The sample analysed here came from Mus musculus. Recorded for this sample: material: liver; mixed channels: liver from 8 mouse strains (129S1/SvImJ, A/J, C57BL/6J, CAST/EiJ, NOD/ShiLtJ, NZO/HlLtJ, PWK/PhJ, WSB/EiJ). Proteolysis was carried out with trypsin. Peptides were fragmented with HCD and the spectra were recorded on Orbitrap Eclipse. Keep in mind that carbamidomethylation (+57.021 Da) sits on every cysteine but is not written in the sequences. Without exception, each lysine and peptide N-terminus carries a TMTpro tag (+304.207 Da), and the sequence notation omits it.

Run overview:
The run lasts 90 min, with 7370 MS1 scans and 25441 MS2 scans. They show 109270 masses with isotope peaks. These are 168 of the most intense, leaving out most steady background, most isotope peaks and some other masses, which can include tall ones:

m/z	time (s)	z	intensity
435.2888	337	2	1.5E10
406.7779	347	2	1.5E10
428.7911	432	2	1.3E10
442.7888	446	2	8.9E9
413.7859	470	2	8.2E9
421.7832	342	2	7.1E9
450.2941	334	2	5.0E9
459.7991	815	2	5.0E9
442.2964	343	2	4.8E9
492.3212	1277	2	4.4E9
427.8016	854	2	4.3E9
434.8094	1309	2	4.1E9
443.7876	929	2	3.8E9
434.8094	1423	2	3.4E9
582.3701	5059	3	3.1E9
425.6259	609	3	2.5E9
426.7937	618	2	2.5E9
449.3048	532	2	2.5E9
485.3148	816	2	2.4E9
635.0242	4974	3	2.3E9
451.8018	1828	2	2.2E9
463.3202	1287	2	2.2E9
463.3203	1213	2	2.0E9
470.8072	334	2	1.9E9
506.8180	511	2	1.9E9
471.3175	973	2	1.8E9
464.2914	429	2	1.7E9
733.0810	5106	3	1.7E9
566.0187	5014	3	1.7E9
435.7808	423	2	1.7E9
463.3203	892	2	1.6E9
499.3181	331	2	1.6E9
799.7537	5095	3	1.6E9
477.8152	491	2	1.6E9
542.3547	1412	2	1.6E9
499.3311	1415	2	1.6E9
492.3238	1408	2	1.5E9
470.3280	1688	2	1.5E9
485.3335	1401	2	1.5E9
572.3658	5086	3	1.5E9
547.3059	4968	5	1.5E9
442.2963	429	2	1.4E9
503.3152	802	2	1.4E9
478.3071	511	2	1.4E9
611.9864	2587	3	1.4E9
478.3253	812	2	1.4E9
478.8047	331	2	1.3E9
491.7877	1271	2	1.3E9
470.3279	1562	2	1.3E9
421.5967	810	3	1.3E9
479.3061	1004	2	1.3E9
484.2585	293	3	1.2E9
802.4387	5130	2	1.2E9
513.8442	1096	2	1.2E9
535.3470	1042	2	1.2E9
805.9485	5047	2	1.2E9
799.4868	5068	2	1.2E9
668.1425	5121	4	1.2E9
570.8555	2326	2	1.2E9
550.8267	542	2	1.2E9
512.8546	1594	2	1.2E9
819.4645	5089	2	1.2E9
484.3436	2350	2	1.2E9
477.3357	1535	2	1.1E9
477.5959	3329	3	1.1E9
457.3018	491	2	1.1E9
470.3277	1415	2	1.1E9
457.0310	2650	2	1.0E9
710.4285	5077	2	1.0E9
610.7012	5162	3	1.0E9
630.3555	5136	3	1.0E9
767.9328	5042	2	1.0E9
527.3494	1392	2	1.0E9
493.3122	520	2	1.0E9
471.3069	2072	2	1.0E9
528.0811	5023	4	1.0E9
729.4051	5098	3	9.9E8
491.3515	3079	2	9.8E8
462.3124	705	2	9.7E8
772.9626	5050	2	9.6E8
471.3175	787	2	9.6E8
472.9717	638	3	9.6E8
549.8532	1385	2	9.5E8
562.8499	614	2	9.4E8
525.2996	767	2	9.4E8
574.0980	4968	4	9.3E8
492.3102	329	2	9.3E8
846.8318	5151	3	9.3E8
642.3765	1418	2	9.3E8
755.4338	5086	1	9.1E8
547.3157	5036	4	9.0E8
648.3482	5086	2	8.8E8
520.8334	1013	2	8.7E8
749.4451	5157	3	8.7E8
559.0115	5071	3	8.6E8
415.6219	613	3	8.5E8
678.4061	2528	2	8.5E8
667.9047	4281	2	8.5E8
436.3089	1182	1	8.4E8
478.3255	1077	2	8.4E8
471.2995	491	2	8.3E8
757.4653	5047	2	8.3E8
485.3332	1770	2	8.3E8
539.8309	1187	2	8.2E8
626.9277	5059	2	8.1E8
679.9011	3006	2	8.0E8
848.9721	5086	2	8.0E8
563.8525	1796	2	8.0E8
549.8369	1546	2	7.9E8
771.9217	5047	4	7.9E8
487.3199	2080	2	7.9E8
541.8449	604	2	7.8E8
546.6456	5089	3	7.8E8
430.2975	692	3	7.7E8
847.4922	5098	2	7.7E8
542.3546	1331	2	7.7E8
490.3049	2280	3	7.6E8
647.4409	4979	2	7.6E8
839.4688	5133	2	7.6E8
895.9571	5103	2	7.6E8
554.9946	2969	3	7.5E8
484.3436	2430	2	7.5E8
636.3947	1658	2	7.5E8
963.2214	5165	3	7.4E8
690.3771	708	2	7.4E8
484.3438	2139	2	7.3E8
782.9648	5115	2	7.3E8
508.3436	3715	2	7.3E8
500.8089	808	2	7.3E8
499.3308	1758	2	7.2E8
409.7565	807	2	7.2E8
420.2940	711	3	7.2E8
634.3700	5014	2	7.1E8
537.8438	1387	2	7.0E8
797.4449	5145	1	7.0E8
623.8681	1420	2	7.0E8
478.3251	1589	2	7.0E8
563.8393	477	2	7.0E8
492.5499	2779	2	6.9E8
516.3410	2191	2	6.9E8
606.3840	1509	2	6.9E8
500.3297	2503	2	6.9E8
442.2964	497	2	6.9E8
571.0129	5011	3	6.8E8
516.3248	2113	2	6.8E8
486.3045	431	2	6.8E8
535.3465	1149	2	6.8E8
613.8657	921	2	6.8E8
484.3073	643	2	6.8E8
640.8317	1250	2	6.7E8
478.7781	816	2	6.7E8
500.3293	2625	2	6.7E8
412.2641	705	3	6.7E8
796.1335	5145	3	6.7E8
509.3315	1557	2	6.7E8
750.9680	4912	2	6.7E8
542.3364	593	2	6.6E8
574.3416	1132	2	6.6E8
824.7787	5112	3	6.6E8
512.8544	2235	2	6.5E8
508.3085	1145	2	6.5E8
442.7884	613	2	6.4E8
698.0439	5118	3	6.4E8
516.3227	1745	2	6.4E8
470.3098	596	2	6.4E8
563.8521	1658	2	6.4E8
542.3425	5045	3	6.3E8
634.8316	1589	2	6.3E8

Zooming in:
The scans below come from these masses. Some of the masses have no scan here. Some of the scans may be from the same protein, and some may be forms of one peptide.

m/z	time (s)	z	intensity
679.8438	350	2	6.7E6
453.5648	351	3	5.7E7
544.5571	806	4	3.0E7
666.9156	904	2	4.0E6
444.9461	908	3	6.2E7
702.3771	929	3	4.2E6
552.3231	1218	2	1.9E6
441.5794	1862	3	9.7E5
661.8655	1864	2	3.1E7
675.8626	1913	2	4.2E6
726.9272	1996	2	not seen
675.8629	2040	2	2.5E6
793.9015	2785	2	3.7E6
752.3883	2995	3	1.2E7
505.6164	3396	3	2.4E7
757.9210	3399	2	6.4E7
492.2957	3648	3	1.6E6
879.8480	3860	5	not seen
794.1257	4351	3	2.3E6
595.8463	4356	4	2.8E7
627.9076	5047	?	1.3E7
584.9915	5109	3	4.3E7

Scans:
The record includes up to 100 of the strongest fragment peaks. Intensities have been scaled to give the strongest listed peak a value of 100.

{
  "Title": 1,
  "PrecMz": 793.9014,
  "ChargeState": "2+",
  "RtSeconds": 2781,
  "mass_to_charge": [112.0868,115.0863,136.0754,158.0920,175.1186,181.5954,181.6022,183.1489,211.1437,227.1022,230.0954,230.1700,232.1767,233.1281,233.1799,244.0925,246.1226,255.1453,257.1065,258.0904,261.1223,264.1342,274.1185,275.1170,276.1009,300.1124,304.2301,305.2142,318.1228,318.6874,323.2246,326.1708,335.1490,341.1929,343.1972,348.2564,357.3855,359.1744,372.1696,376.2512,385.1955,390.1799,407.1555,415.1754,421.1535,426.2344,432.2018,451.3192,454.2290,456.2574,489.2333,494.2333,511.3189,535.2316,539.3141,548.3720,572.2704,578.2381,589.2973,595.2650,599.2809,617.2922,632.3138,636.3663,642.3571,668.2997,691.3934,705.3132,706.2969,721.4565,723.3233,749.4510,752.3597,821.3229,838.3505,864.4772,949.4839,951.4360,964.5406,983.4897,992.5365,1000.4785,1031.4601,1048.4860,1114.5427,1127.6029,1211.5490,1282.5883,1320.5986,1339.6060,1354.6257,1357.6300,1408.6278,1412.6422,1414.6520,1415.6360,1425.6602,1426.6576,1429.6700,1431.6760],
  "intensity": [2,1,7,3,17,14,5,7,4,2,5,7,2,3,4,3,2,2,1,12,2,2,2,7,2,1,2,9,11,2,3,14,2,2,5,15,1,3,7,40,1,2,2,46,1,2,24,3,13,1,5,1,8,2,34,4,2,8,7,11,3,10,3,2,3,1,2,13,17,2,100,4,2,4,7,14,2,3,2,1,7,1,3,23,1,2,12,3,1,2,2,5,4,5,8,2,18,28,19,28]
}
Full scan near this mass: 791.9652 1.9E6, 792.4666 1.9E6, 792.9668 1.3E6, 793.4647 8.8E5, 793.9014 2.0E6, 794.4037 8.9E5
Peak identities: 175.1186: y1; 335.1490: y2; 432.2018: y3; 595.2650: y4; 723.3233: y5; 838.3505: y6; 951.4360: y7; 1048.4860: y8; 1211.5490: y9; 376.2512: b1; 539.3141: b2; 636.3663: b3; 749.4510: b4; 864.4772: b5; 992.5365: b6; 158.0920: y1-NH3; 318.1228: y2-NH3; 415.1754: y3-NH3; 578.2381: y4-NH3; 706.2969: y5-NH3; 821.3229: y6-NH3; 1031.4601: y8-NH3; 348.2564: a1; 511.3189: a2; 721.4565: a4; 964.5406: a6; 183.1489: internal-PI-CO; 211.1437: internal-PI; 230.0954: internal-PC-CO; 233.1281: internal-YP-CO; 244.0925: internal-DQ; 258.0904: internal-PC; 261.1223: internal-YP; 326.1708: internal-PID; 407.1555: internal-DQY; 421.1535: internal-YPC; 454.2290: internal-PIDQ; 489.2333: internal-YPID; 617.2922: internal-PIDQY; 112.0868: imm(R-NH3); 136.0754: imm(Y); 305.2142: cleaved tag
Rank 1: AYPIDQYPCR
Assignment confidence: 0.99
Protein: Urocanate hydratase (Uroc1, Q8VC12)

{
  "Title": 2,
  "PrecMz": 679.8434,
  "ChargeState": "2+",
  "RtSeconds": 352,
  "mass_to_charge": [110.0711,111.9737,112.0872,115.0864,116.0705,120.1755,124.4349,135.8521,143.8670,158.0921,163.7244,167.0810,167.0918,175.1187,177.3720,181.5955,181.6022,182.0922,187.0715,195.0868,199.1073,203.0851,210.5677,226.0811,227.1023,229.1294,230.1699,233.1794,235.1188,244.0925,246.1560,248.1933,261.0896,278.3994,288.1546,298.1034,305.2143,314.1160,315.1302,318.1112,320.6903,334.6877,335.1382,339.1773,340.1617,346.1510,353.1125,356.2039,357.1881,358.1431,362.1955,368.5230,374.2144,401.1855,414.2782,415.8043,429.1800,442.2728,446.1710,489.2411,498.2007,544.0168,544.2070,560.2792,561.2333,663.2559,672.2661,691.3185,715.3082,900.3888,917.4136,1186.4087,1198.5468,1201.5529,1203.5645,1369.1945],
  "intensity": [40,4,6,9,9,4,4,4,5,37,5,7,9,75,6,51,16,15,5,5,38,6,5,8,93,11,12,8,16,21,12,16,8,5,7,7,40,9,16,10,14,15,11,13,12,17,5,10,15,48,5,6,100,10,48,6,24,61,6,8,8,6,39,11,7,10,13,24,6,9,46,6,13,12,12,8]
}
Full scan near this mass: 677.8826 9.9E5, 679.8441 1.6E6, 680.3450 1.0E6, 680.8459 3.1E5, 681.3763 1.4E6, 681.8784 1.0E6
Peak identities: 175.1187: y1; 246.1560: y2; 374.2144: y3; 489.2411: y4; 560.2792: y5; 691.3185: y6; 917.4136: y8; 442.2728: b1; 158.0921: y1-NH3; 229.1294: y2-NH3; 356.2039: y3-H2O; 357.1881: y3-NH3; 900.3888: y8-NH3; 414.2782: a1; 315.1302: internal-ADQ; 318.1112: internal-MAD; 358.1431: internal-PEM; 429.1800: internal-PEMA; 446.1710: internal-MADQ; 544.2070: internal-PEMAD; 672.2661: internal-PEMADQ; 110.0711: imm(H); 112.0872: imm(R-NH3); 305.2143: cleaved tag
Rank 1: HPEMADQAR
Assignment confidence: 0.99
Protein: Cytochrome P450 2D10 (Cyp2d10, P24456) (or a close relative)

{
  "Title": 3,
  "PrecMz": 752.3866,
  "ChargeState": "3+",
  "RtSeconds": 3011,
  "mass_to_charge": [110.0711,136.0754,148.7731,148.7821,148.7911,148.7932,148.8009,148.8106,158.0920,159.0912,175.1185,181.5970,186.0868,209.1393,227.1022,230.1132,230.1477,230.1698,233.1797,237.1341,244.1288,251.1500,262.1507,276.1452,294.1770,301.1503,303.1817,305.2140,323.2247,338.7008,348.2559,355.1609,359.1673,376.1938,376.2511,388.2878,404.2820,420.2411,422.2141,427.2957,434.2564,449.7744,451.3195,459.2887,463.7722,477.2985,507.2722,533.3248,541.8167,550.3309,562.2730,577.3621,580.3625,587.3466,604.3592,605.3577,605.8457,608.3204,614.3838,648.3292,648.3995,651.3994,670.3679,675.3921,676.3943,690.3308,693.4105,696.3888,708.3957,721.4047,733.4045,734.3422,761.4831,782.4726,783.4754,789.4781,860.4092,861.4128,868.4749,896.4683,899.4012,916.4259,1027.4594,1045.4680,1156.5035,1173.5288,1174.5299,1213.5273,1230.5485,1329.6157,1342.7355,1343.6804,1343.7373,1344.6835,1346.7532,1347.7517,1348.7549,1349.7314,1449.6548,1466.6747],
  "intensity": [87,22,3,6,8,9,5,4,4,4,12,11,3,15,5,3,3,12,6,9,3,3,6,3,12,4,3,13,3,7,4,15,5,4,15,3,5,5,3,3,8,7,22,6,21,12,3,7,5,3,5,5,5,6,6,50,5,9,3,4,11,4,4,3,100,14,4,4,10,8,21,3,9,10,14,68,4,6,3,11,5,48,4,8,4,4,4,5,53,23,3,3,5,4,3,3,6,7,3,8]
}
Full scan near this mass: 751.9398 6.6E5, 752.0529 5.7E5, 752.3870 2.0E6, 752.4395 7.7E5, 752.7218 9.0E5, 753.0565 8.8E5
Peak identities: 175.1185: y1; 262.1507: y2; 376.1938: y3; 562.2730: y4; 690.3308: y5; 916.4259: y7; 1045.4680: y8; 1173.5288: y9; 1230.5485: y10; 1329.6157: y11; 1466.6747: y12; 376.2511: b1; 477.2985: b2; 605.3577: b3; 676.3943: b4; 789.4781: b5; 463.7722: b6++; 541.8167: b8++; 605.8457: b9++; 670.3679: b10++; 158.0920: y1-NH3; 359.1673: y3-NH3; 899.4012: y7-NH3; 1027.4594: y8-H2O; 1156.5035: y9-NH3; 1213.5273: y10-NH3; 1449.6548: y12-NH3; 459.2887: b2-H2O; 587.3466: b3-H2O; 348.2559: a1; 577.3621: a3; 648.3995: a4; 761.4831: a5; 186.0868: internal-GQ; 209.1393: internal-HV-CO; 227.1022: internal-EP; 230.1132: internal-TQ; 237.1341: internal-HV; 251.1500: internal-IH; 301.1503: internal-TQA; 355.1609: internal-QEP; 422.2141: internal-HVGQ; 110.0711: imm(H); 159.0912: imm(W); 305.2140: cleaved tag; 1174.5299: y9 13C
Rank 1: ATQAIHVGQEPEQWNSR
Assignment confidence: 0.99
Protein: Cystathionine gamma-lyase (Cth, Q8VCN5)

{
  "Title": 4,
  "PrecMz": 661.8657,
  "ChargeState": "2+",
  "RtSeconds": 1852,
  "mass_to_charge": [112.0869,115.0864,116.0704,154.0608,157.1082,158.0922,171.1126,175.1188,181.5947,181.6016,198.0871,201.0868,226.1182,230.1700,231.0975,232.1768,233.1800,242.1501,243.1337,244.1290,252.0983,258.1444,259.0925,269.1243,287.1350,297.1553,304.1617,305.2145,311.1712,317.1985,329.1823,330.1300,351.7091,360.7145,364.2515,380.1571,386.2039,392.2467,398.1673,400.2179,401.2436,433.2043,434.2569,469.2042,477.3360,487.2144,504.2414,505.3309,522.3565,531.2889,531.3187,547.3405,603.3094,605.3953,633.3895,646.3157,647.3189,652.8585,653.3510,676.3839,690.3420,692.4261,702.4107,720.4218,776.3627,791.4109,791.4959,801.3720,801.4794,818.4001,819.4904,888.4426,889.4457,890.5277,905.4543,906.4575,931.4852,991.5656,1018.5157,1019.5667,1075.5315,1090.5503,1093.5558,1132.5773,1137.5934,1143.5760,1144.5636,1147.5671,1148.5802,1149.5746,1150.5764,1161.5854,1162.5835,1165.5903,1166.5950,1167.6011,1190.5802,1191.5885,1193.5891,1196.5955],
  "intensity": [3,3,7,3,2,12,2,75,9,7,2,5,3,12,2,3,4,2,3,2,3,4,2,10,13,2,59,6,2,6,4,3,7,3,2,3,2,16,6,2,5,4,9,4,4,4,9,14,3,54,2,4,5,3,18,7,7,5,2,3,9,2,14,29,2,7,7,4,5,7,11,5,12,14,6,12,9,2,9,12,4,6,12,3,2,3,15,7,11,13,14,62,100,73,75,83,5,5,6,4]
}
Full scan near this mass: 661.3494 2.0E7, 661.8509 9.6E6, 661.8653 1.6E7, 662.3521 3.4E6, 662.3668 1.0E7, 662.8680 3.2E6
Peak identities: 175.1188: y1; 304.1617: y2; 433.2043: y3; 504.2414: y4; 603.3094: y5; 690.3420: y6; 818.4001: y7; 931.4852: y8; 392.2467: b1; 505.3309: b2; 633.3895: b3; 720.4218: b4; 819.4904: b5; 890.5277: b6; 1019.5667: b7; 157.1082: y1-H2O; 158.0922: y1-NH3; 287.1350: y2-NH3; 487.2144: y4-NH3; 801.3720: y7-NH3; 702.4107: b4-H2O; 801.4794: b5-H2O; 364.2515: a1; 477.3360: a2; 605.3953: a3; 692.4261: a4; 791.4959: a5; 991.5656: a7; 652.8585: parent-H2O++; 653.3510: parent-NH3++; 258.1444: internal-SVA; 311.1712: internal-LQS-H2O; 329.1823: internal-LQS; 330.1300: internal-AEE; 386.2039: internal-QSVA; 112.0869: imm(R-NH3); 305.2145: cleaved tag
Rank 1: SLQSVAEER
Assignment confidence: 0.99
Protein: Large ribosomal subunit protein eL15 (Rpl15, Q9CZM2)
Probable second peptide in the scan: ELEDGGLER, 2+, precursor 661.35. Ions: 531.2889: y5; 547.3405: b2; 646.3157: y6; 676.3839: b3; 791.4109: b4; 888.4426: y8; 905.4543: b6; 1147.5671: b8

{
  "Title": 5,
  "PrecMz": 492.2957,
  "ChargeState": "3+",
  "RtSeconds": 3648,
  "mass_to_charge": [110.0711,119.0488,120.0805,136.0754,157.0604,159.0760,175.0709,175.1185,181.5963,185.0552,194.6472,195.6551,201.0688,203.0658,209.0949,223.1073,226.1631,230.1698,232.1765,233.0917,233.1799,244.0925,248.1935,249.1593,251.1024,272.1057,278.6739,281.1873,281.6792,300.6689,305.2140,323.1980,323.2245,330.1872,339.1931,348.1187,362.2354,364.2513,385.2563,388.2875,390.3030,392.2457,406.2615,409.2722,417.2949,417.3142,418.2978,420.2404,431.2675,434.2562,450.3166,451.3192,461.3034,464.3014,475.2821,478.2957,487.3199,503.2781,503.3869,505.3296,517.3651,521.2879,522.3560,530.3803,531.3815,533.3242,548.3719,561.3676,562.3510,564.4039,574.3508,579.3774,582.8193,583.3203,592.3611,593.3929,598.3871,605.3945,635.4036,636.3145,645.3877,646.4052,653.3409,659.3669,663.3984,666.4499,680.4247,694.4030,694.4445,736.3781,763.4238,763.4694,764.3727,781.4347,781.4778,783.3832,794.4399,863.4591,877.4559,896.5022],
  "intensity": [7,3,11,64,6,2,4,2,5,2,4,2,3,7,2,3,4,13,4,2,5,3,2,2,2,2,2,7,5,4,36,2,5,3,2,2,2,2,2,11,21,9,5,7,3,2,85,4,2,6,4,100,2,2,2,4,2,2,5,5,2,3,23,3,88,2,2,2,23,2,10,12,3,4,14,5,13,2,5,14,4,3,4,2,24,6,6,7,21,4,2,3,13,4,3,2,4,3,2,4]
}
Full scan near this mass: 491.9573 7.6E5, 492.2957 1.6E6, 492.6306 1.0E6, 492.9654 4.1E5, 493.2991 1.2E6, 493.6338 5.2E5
Peak identities: 451.3192: y1; 226.1631: y1++; 579.3774: y2; 694.4030: y3; 781.4347: y4; 418.2978: b1; 531.3815: b2; 694.4445: b3; 781.4778: b4; 896.5022: b5; 561.3676: y2-H2O; 562.3510: y2-NH3; 281.6792: y2-NH3++; 339.1931: y3-NH3++; 763.4238: y4-H2O; 763.4694: b4-H2O; 390.3030: a1; 503.3869: a2; 666.4499: a3; 175.0709: internal-SD-CO; 185.0552: internal-SD-H2O; 203.0658: internal-SD; 223.1073: internal-YS-CO; 233.0917: internal-YS-H2O; 244.0925: internal-DQ; 251.1024: internal-YS; 136.0754: imm(Y); 305.2140: cleaved tag
Rank 1: ILYSDQK
Assignment confidence: 0.98
Protein: Urocanate hydratase (Uroc1, Q8VC12) (or a close relative)

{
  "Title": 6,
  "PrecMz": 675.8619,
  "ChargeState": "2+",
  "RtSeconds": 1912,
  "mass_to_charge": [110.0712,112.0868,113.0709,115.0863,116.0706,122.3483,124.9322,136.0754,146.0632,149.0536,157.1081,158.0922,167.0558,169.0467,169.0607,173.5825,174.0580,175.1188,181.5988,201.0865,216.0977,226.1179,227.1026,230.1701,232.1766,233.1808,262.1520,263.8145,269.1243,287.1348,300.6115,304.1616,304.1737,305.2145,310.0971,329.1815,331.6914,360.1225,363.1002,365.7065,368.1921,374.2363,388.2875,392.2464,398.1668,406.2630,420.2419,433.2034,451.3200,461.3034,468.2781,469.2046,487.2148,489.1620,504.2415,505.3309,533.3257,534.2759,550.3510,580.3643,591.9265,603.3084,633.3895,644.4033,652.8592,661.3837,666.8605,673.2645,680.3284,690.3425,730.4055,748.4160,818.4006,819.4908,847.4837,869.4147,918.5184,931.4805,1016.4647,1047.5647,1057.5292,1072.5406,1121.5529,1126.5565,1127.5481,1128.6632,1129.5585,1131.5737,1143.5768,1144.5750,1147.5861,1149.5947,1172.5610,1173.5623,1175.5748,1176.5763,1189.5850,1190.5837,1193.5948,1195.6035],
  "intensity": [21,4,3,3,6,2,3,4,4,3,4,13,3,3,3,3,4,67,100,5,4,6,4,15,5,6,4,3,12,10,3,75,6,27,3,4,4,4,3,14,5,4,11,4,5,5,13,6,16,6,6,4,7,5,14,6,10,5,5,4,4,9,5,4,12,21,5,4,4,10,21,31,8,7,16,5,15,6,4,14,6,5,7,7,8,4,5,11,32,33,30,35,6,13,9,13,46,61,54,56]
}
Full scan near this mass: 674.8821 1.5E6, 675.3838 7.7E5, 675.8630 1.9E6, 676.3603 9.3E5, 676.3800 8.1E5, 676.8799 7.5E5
Compared with scan 4, this peptide measures about 27.99 Da heavier. Recurring here: that scan's y1, y2, y3, y4, y5, y6, y7 and y8. Shifted by that mass: that scan's b1 to 420.2419, b2 to 533.3257, b3 to 661.3837, b4 to 748.4160, b5 to 847.4837.
Peak identities: 175.1188: y1; 304.1616: y2; 433.2034: y3; 504.2415: y4; 603.3084: y5; 690.3425: y6; 818.4006: y7; 931.4805: y8; 420.2419: b1; 533.3257: b2; 661.3837: b3; 748.4160: b4; 847.4837: b5; 918.5184: b6; 1047.5647: b7; 157.1081: y1-H2O; 158.0922: y1-NH3; 287.1348: y2-NH3; 487.2148: y4-NH3; 730.4055: b4-H2O; 392.2464: a1; 505.3309: a2; 633.3895: a3; 819.4908: a5; 666.8605: parent-H2O++; 329.1815: internal-LQS; 112.0868: imm(R-NH3); 305.2145: cleaved tag
Rank 1: S(fo)LQSVAEER
Assignment confidence: 0.90
Protein: Large ribosomal subunit protein eL15 (Rpl15, Q9CZM2)

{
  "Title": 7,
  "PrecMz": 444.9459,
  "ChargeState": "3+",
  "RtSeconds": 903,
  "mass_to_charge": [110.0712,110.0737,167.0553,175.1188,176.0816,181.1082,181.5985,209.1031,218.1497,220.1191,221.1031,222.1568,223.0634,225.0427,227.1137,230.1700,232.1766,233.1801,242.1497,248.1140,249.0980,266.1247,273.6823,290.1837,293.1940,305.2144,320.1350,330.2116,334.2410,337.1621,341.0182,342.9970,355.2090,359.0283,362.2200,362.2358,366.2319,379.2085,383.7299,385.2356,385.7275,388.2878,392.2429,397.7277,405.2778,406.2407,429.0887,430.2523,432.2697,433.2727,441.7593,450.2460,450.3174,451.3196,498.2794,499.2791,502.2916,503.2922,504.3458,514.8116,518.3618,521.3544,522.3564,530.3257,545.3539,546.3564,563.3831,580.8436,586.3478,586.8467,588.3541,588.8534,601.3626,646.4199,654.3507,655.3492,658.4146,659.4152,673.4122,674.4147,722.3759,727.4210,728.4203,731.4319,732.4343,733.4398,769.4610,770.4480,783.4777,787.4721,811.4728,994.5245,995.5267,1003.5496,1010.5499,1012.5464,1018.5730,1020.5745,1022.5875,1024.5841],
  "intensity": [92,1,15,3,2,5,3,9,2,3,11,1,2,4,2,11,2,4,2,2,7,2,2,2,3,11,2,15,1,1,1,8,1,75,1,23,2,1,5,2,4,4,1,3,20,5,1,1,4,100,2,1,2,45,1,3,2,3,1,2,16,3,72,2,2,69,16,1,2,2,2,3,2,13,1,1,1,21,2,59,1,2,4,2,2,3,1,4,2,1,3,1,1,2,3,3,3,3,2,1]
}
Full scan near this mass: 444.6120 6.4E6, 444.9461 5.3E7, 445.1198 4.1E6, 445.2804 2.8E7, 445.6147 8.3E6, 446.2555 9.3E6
Peak identities: 451.3196: y1; 522.3564: y2; 659.4152: y3; 330.2116: y3++; 787.4721: y4; 362.2358: b1; 433.2727: b2; 546.3564: b3; 674.4147: b4; 811.4728: b5; 406.2407: b5++; 441.7593: b6++; 504.3458: y2-H2O; 769.4610: y4-H2O; 770.4480: y4-NH3; 385.7275: y4-NH3++; 397.7277: b5-NH3++; 334.2410: a1; 405.2778: a2; 518.3618: a3; 646.4199: a4; 783.4777: a5; 181.1082: internal-HA-CO; 209.1031: internal-HA; 242.1497: internal-LQ; 266.1247: internal-QH; 337.1621: internal-QHA; 379.2085: internal-LQH; 450.2460: internal-ALQH; 110.0712: imm(H); 305.2144: cleaved tag
Rank 1: GALQHAK
Assignment confidence: 0.99
Protein: Cystathionine gamma-lyase (Cth, Q8VCN5)

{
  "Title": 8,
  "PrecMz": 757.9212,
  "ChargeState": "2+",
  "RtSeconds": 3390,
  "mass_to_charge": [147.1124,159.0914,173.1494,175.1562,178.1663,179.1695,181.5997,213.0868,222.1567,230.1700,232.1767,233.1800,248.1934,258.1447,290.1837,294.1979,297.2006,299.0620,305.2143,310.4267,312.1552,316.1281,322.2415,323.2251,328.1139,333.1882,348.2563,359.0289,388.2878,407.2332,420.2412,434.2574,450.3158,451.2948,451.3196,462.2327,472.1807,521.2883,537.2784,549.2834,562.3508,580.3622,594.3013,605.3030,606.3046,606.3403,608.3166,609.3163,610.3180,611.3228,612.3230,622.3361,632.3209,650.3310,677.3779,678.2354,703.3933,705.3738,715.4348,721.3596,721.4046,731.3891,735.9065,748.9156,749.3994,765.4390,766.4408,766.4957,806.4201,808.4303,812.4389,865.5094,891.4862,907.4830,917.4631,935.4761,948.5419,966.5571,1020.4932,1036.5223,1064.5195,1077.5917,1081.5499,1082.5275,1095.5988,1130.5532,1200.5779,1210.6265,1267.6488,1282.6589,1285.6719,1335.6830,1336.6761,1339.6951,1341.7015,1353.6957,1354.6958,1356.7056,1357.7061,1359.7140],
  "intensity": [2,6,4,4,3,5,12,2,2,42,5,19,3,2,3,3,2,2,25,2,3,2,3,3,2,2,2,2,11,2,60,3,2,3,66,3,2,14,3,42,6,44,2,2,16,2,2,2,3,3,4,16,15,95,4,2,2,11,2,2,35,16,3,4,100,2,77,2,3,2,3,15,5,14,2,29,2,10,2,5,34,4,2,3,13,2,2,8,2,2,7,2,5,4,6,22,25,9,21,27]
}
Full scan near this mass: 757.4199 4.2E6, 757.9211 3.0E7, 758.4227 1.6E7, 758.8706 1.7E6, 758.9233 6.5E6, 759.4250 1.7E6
Peak identities: 451.3196: y1; 580.3622: y2; 766.4408: y3; 865.5094: y4; 966.5571: y5; 1095.5988: y6; 420.2412: b1; 549.2834: b2; 650.3310: b3; 749.3994: b4; 935.4761: b5; 1064.5195: b6; 562.3508: y2-H2O; 948.5419: y5-H2O; 1077.5917: y6-H2O; 632.3209: b3-H2O; 731.3891: b4-H2O; 917.4631: b5-H2O; 521.2883: a2; 622.3361: a3; 721.4046: a4; 907.4830: a5; 1036.5223: a6; 748.9156: parent-H2O++; 316.1281: internal-WE; 159.0914: imm(W); 305.2143: cleaved tag
Rank 1: DETVWEK
Assignment confidence: 0.99
Protein: Cytochrome P450 2D10 (Cyp2d10, P24456) (or a close relative)

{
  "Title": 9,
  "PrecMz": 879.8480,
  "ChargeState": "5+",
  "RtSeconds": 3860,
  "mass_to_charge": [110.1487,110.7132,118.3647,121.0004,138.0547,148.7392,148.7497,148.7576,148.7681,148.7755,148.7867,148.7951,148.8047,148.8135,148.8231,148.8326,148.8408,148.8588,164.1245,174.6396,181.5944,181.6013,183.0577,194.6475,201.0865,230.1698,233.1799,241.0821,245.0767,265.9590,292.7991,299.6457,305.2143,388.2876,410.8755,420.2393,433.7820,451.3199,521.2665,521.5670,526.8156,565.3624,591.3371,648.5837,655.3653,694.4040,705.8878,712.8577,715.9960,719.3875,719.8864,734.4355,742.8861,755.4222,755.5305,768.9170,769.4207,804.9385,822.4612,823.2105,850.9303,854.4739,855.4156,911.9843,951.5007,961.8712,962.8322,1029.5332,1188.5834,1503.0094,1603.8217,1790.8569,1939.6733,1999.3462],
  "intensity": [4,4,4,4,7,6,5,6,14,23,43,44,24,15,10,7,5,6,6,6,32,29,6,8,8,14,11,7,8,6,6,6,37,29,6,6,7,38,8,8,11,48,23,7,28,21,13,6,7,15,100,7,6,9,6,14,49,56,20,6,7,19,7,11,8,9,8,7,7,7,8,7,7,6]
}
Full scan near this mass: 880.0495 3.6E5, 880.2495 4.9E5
Peak identities: 451.3199: y1; 565.3624: y2; 694.4040: y3; 822.4612: y5; 951.5007: y6; 433.7820: b2++; 526.8156: b4++; 591.3371: b5++; 655.3653: b6++; 719.8864: b7++; 769.4207: b8++; 804.9385: b9++; 854.4739: b10++; 911.9843: b11++; 962.8322: b18+++; 201.0865: internal-EA; 245.0767: internal-DE; 305.2143: cleaved tag
Rank 1: KEEGEQEVAVDEGSDENKVEAEEEGAENK selected as M+1
Assignment confidence: 0.98
Protein: High mobility group nucleosome-binding domain-containing protein 5 (Hmgn5, Q9JL35)

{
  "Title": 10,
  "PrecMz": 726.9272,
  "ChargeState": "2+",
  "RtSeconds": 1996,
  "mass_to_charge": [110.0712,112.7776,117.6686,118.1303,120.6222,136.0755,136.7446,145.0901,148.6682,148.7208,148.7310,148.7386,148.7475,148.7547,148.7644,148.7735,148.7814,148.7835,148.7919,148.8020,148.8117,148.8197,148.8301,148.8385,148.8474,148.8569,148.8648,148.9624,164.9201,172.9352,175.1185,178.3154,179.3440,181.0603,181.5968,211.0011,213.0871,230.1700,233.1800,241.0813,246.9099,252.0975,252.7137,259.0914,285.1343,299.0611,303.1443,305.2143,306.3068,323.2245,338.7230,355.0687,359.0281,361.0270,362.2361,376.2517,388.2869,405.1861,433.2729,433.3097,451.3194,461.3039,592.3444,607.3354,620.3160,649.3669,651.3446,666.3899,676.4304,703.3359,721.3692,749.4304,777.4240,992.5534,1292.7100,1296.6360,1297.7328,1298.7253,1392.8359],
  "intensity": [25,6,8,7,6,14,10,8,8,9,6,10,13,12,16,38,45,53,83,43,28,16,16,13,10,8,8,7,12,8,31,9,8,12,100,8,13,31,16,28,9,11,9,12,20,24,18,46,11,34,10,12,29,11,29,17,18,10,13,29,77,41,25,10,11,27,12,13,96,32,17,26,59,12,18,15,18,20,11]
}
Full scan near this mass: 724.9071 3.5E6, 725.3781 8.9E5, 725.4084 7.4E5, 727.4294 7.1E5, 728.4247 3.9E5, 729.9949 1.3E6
Peak identities: 451.3194: y1; 676.4304: y3; 992.5534: y6; 362.2361: b1; 461.3039: b2; 592.3444: b3; 649.3669: b4; 777.4240: b5; 433.3097: a2; 749.4304: a5; 305.2143: cleaved tag
Rank 1: GVMGQPQK
Assignment confidence: 0.99
Protein: Apolipoprotein A-V (Apoa5, Q8C7G5)

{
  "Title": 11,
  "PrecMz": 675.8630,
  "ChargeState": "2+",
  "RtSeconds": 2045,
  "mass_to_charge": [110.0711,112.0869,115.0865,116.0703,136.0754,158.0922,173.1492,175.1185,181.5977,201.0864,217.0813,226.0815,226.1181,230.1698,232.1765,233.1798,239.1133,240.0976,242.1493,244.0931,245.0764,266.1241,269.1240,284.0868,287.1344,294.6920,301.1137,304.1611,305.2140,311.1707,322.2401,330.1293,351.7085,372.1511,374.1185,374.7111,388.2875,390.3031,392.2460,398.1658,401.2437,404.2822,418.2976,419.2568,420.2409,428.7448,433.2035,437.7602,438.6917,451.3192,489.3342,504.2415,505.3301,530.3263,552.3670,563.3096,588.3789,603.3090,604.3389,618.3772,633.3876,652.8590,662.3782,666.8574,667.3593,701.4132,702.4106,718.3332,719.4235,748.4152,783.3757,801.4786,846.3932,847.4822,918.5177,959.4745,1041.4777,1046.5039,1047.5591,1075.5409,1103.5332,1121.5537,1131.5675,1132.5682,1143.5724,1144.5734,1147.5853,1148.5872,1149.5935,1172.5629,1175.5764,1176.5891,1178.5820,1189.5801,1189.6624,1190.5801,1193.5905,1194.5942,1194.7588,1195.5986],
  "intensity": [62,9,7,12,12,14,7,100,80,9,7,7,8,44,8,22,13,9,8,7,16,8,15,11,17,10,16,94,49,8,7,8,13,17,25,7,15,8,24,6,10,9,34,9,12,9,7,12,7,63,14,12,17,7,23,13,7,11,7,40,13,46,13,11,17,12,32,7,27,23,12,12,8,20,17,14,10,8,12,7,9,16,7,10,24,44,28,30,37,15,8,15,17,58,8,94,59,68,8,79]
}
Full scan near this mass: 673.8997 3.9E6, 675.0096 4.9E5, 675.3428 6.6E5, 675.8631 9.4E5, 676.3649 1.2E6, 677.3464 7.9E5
The same precursor as scan 6, but 2 min later. A modification may sit on another residue here, which would move the fragments between the two sites. The peaks in common include scan 6's b5, b6, b7, y1, y2, y3, y4 and y5.
Peak identities: 175.1185: y1; 304.1611: y2; 433.2035: y3; 504.2415: y4; 603.3090: y5; 718.3332: y6; 846.3932: y7; 959.4745: y8; 392.2460: b1; 505.3301: b2; 633.3876: b3; 748.4152: b4; 847.4822: b5; 918.5177: b6; 1047.5591: b7; 158.0922: y1-NH3; 287.1344: y2-NH3; 666.8574: parent-H2O++; 330.1293: internal-AEE; 112.0869: imm(R-NH3); 305.2140: cleaved tag; 667.3593: parent-H2O++ 13C
Rank 1: SLQS(fo)VAEER
Assignment confidence: 0.90
Protein: Large ribosomal subunit protein eL15 (Rpl15, Q9CZM2)

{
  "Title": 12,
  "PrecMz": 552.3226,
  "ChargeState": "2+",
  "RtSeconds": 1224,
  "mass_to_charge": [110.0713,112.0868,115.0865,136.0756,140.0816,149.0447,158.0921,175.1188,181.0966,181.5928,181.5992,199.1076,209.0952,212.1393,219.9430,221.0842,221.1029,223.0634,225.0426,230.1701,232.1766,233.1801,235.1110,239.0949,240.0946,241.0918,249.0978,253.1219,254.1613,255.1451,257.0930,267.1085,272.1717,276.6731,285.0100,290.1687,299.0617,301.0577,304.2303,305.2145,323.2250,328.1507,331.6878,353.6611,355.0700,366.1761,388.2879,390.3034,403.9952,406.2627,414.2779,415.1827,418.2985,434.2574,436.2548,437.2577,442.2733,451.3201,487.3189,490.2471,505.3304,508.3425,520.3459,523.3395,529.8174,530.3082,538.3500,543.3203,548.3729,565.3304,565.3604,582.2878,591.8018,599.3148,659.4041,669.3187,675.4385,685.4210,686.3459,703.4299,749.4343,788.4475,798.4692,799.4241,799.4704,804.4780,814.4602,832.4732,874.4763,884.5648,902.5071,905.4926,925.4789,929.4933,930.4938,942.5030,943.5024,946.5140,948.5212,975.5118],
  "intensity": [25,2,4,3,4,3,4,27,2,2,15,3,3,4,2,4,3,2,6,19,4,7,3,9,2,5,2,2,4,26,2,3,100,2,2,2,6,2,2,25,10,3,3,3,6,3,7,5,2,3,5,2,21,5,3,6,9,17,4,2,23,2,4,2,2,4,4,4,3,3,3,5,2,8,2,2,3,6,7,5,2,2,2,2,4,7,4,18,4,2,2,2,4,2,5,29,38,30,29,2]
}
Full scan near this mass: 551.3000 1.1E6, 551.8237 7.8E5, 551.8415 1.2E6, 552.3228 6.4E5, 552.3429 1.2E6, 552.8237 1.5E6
Peak identities: 175.1188: y1; 272.1717: y2; 599.3148: y5; 686.3459: y6; 418.2985: b1; 505.3304: b2; 703.4299: b4; 832.4732: b5; 158.0921: y1-NH3; 254.1613: y2-H2O; 255.1451: y2-NH3; 582.2878: y5-NH3; 669.3187: y6-NH3; 487.3189: b2-H2O; 685.4210: b4-H2O; 814.4602: b5-H2O; 390.3034: a1; 675.4385: a4; 804.4780: a5; 543.3203: parent-H2O++; 328.1507: internal-PTE; 415.1827: internal-SPTE; 112.0868: imm(R-NH3); 305.2145: cleaved tag
Rank 1: LSPTEPR
Assignment confidence: 0.98
Protein: Secretory carrier-associated membrane protein 3 (Scamp3, O35609)

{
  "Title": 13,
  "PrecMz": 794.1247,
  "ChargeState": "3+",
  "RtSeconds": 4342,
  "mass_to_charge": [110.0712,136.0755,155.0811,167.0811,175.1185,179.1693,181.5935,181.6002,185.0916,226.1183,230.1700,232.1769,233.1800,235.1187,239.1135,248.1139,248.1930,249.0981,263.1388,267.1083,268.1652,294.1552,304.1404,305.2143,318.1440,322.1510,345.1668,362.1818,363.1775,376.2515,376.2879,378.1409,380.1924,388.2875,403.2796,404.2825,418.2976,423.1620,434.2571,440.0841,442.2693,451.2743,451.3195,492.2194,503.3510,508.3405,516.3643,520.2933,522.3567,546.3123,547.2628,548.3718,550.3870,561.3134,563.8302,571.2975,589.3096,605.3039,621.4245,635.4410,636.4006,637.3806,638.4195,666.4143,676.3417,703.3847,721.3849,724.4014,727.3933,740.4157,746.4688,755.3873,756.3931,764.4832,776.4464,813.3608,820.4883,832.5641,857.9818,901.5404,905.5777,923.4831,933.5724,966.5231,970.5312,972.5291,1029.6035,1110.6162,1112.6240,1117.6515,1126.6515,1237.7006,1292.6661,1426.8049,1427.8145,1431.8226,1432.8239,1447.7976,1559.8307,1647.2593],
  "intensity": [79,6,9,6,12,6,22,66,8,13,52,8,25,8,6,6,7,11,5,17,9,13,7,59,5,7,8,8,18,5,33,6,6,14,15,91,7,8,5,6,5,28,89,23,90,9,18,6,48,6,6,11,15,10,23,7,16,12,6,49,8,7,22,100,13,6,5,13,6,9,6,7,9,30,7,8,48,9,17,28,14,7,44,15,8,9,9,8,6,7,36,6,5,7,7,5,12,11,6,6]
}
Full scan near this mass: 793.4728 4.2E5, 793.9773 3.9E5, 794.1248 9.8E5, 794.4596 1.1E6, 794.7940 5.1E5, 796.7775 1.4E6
Peak identities: 451.3195: y1; 522.3567: y2; 635.4410: y3; 764.4832: y4; 901.5404: y5; 451.2743: y5++; 1029.6035: y6; 1126.6515: y7; 563.8302: y7++; 1447.7976: y10; 724.4014: y10++; 857.9818: y13++; 404.2825: b1; 503.3510: b2; 666.4143: b3; 820.4883: b5; 933.5724: b6; 1117.6515: b8; 740.4157: b11++; 746.4688: y4-H2O; 442.2693: y5-H2O++; 376.2879: a1; 638.4195: a3; 905.5777: a6; 155.0811: internal-PG; 167.0811: internal-PS-H2O; 185.0916: internal-PS; 226.1183: internal-PQ; 235.1187: internal-HP; 239.1135: internal-HE-CO; 249.0981: internal-HE-H2O; 263.1388: internal-VY; 267.1083: internal-HE; 268.1652: internal-PGL; 304.1404: internal-PSH-H2O; 318.1440: internal-YPG; 322.1510: internal-PSH; 362.1818: internal-HEL-H2O; 363.1775: internal-HPQ; 380.1924: internal-HEL; 492.2194: internal-PQHE; 547.2628: internal-PSHPQ; 589.3096: internal-PGLPSH; 605.3039: internal-PQHEL; 676.3417: internal-PQHELA; 110.0712: imm(H); 136.0755: imm(Y); 305.2143: cleaved tag
Rank 1: VVYPGLPSHPQHELAK
Assignment confidence: 0.99
Protein: Cystathionine gamma-lyase (Cth, Q8VCN5)

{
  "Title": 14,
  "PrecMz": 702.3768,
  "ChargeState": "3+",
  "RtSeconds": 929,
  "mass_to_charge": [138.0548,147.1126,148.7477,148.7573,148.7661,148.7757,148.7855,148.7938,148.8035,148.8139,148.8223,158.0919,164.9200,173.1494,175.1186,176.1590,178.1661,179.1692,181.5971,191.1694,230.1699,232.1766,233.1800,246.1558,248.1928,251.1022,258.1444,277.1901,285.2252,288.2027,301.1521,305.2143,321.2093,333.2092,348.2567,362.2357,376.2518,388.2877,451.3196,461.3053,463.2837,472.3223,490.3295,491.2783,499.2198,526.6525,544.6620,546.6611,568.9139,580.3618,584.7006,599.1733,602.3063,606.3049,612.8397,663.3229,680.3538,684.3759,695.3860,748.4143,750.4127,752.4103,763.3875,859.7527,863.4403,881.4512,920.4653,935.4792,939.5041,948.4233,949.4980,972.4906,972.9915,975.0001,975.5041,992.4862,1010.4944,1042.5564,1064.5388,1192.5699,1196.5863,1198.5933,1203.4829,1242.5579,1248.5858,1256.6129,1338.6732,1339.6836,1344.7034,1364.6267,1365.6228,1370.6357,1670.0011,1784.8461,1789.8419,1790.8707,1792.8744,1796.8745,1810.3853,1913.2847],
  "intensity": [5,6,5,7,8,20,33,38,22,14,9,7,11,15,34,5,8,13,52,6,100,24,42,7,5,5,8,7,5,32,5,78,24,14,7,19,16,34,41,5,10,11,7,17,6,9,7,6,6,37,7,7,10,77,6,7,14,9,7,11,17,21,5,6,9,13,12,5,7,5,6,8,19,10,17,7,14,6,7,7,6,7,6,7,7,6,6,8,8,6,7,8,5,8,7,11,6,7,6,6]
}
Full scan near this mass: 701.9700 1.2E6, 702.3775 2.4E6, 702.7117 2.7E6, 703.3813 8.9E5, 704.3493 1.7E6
Peak identities: 451.3196: y1; 580.3618: y2; 695.3860: y3; 752.4103: y4; 881.4512: y5; 1010.4944: y6; 750.4127: y8++; 362.2357: b1; 491.2783: b2; 606.3049: b3; 663.3229: b4; 612.8397: b6++; 763.3875: b9++; 863.4403: y5-H2O; 992.4862: y6-H2O; 463.2837: a2; 748.4143: internal-GKEE; 305.2143: cleaved tag
Rank 1: GEDGKEEGDEK
Assignment confidence: 0.99
Protein: High mobility group nucleosome-binding domain-containing protein 5 (Hmgn5, Q9JL35)

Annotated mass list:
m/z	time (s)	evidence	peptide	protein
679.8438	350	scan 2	HPEMADQAR	Cyp2d10 (or a close relative)
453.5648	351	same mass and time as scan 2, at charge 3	HPEMADQAR	Cyp2d10 (or a close relative)
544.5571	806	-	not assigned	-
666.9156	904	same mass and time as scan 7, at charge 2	GALQHAK	Cth
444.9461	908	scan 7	GALQHAK	Cth
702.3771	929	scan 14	GEDGKEEGDEK	Hmgn5
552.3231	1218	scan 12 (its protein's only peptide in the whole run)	LSPTEPR	Scamp3 (rests on one peptide)
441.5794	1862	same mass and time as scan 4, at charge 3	SLQSVAEER	Rpl15
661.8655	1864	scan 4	SLQSVAEER	Rpl15
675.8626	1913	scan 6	S(fo)LQSVAEER	Rpl15
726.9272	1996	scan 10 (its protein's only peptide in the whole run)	GVMGQPQK	Apoa5 (rests on one peptide)
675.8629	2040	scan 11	SLQS(fo)VAEER	Rpl15
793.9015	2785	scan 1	AYPIDQYPCR	Uroc1
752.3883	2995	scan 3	ATQAIHVGQEPEQWNSR	Cth
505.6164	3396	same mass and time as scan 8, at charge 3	DETVWEK	Cyp2d10 (or a close relative)
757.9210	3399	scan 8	DETVWEK	Cyp2d10 (or a close relative)
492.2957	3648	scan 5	ILYSDQK	Uroc1 (or a close relative)
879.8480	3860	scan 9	KEEGEQEVAVDEGSDENKVEAEEEGAENK selected as M+1	Hmgn5
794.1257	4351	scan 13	VVYPGLPSHPQHELAK	Cth
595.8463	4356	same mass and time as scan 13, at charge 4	VVYPGLPSHPQHELAK	Cth
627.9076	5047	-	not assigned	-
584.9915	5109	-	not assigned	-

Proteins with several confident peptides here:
- Scans 1 and 5: 2 peptides of Urocanate hydratase (Uroc1, Q8VC12). These scans cover residues 87-96 and 511-517 of its 676 residues. 1 of the peptides could also come from a close relative.
- Scans 2 and 8: 2 peptides of Cytochrome P450 2D10 (Cyp2d10, P24456). These scans cover residues 347-355 and 408-414 of its 504 residues. Each could also come from a close relative.
- Scans 3, 7 and 13: 3 peptides of Cystathionine gamma-lyase (Cth, Q8VCN5). These scans cover residues 18-34, 288-303 and 319-325 of its 398 residues.
- Scans 9 and 14: 2 peptides of High mobility group nucleosome-binding domain-containing protein 5 (Hmgn5, Q9JL35). These scans cover residues 185-195 and 363-391 of its 406 residues.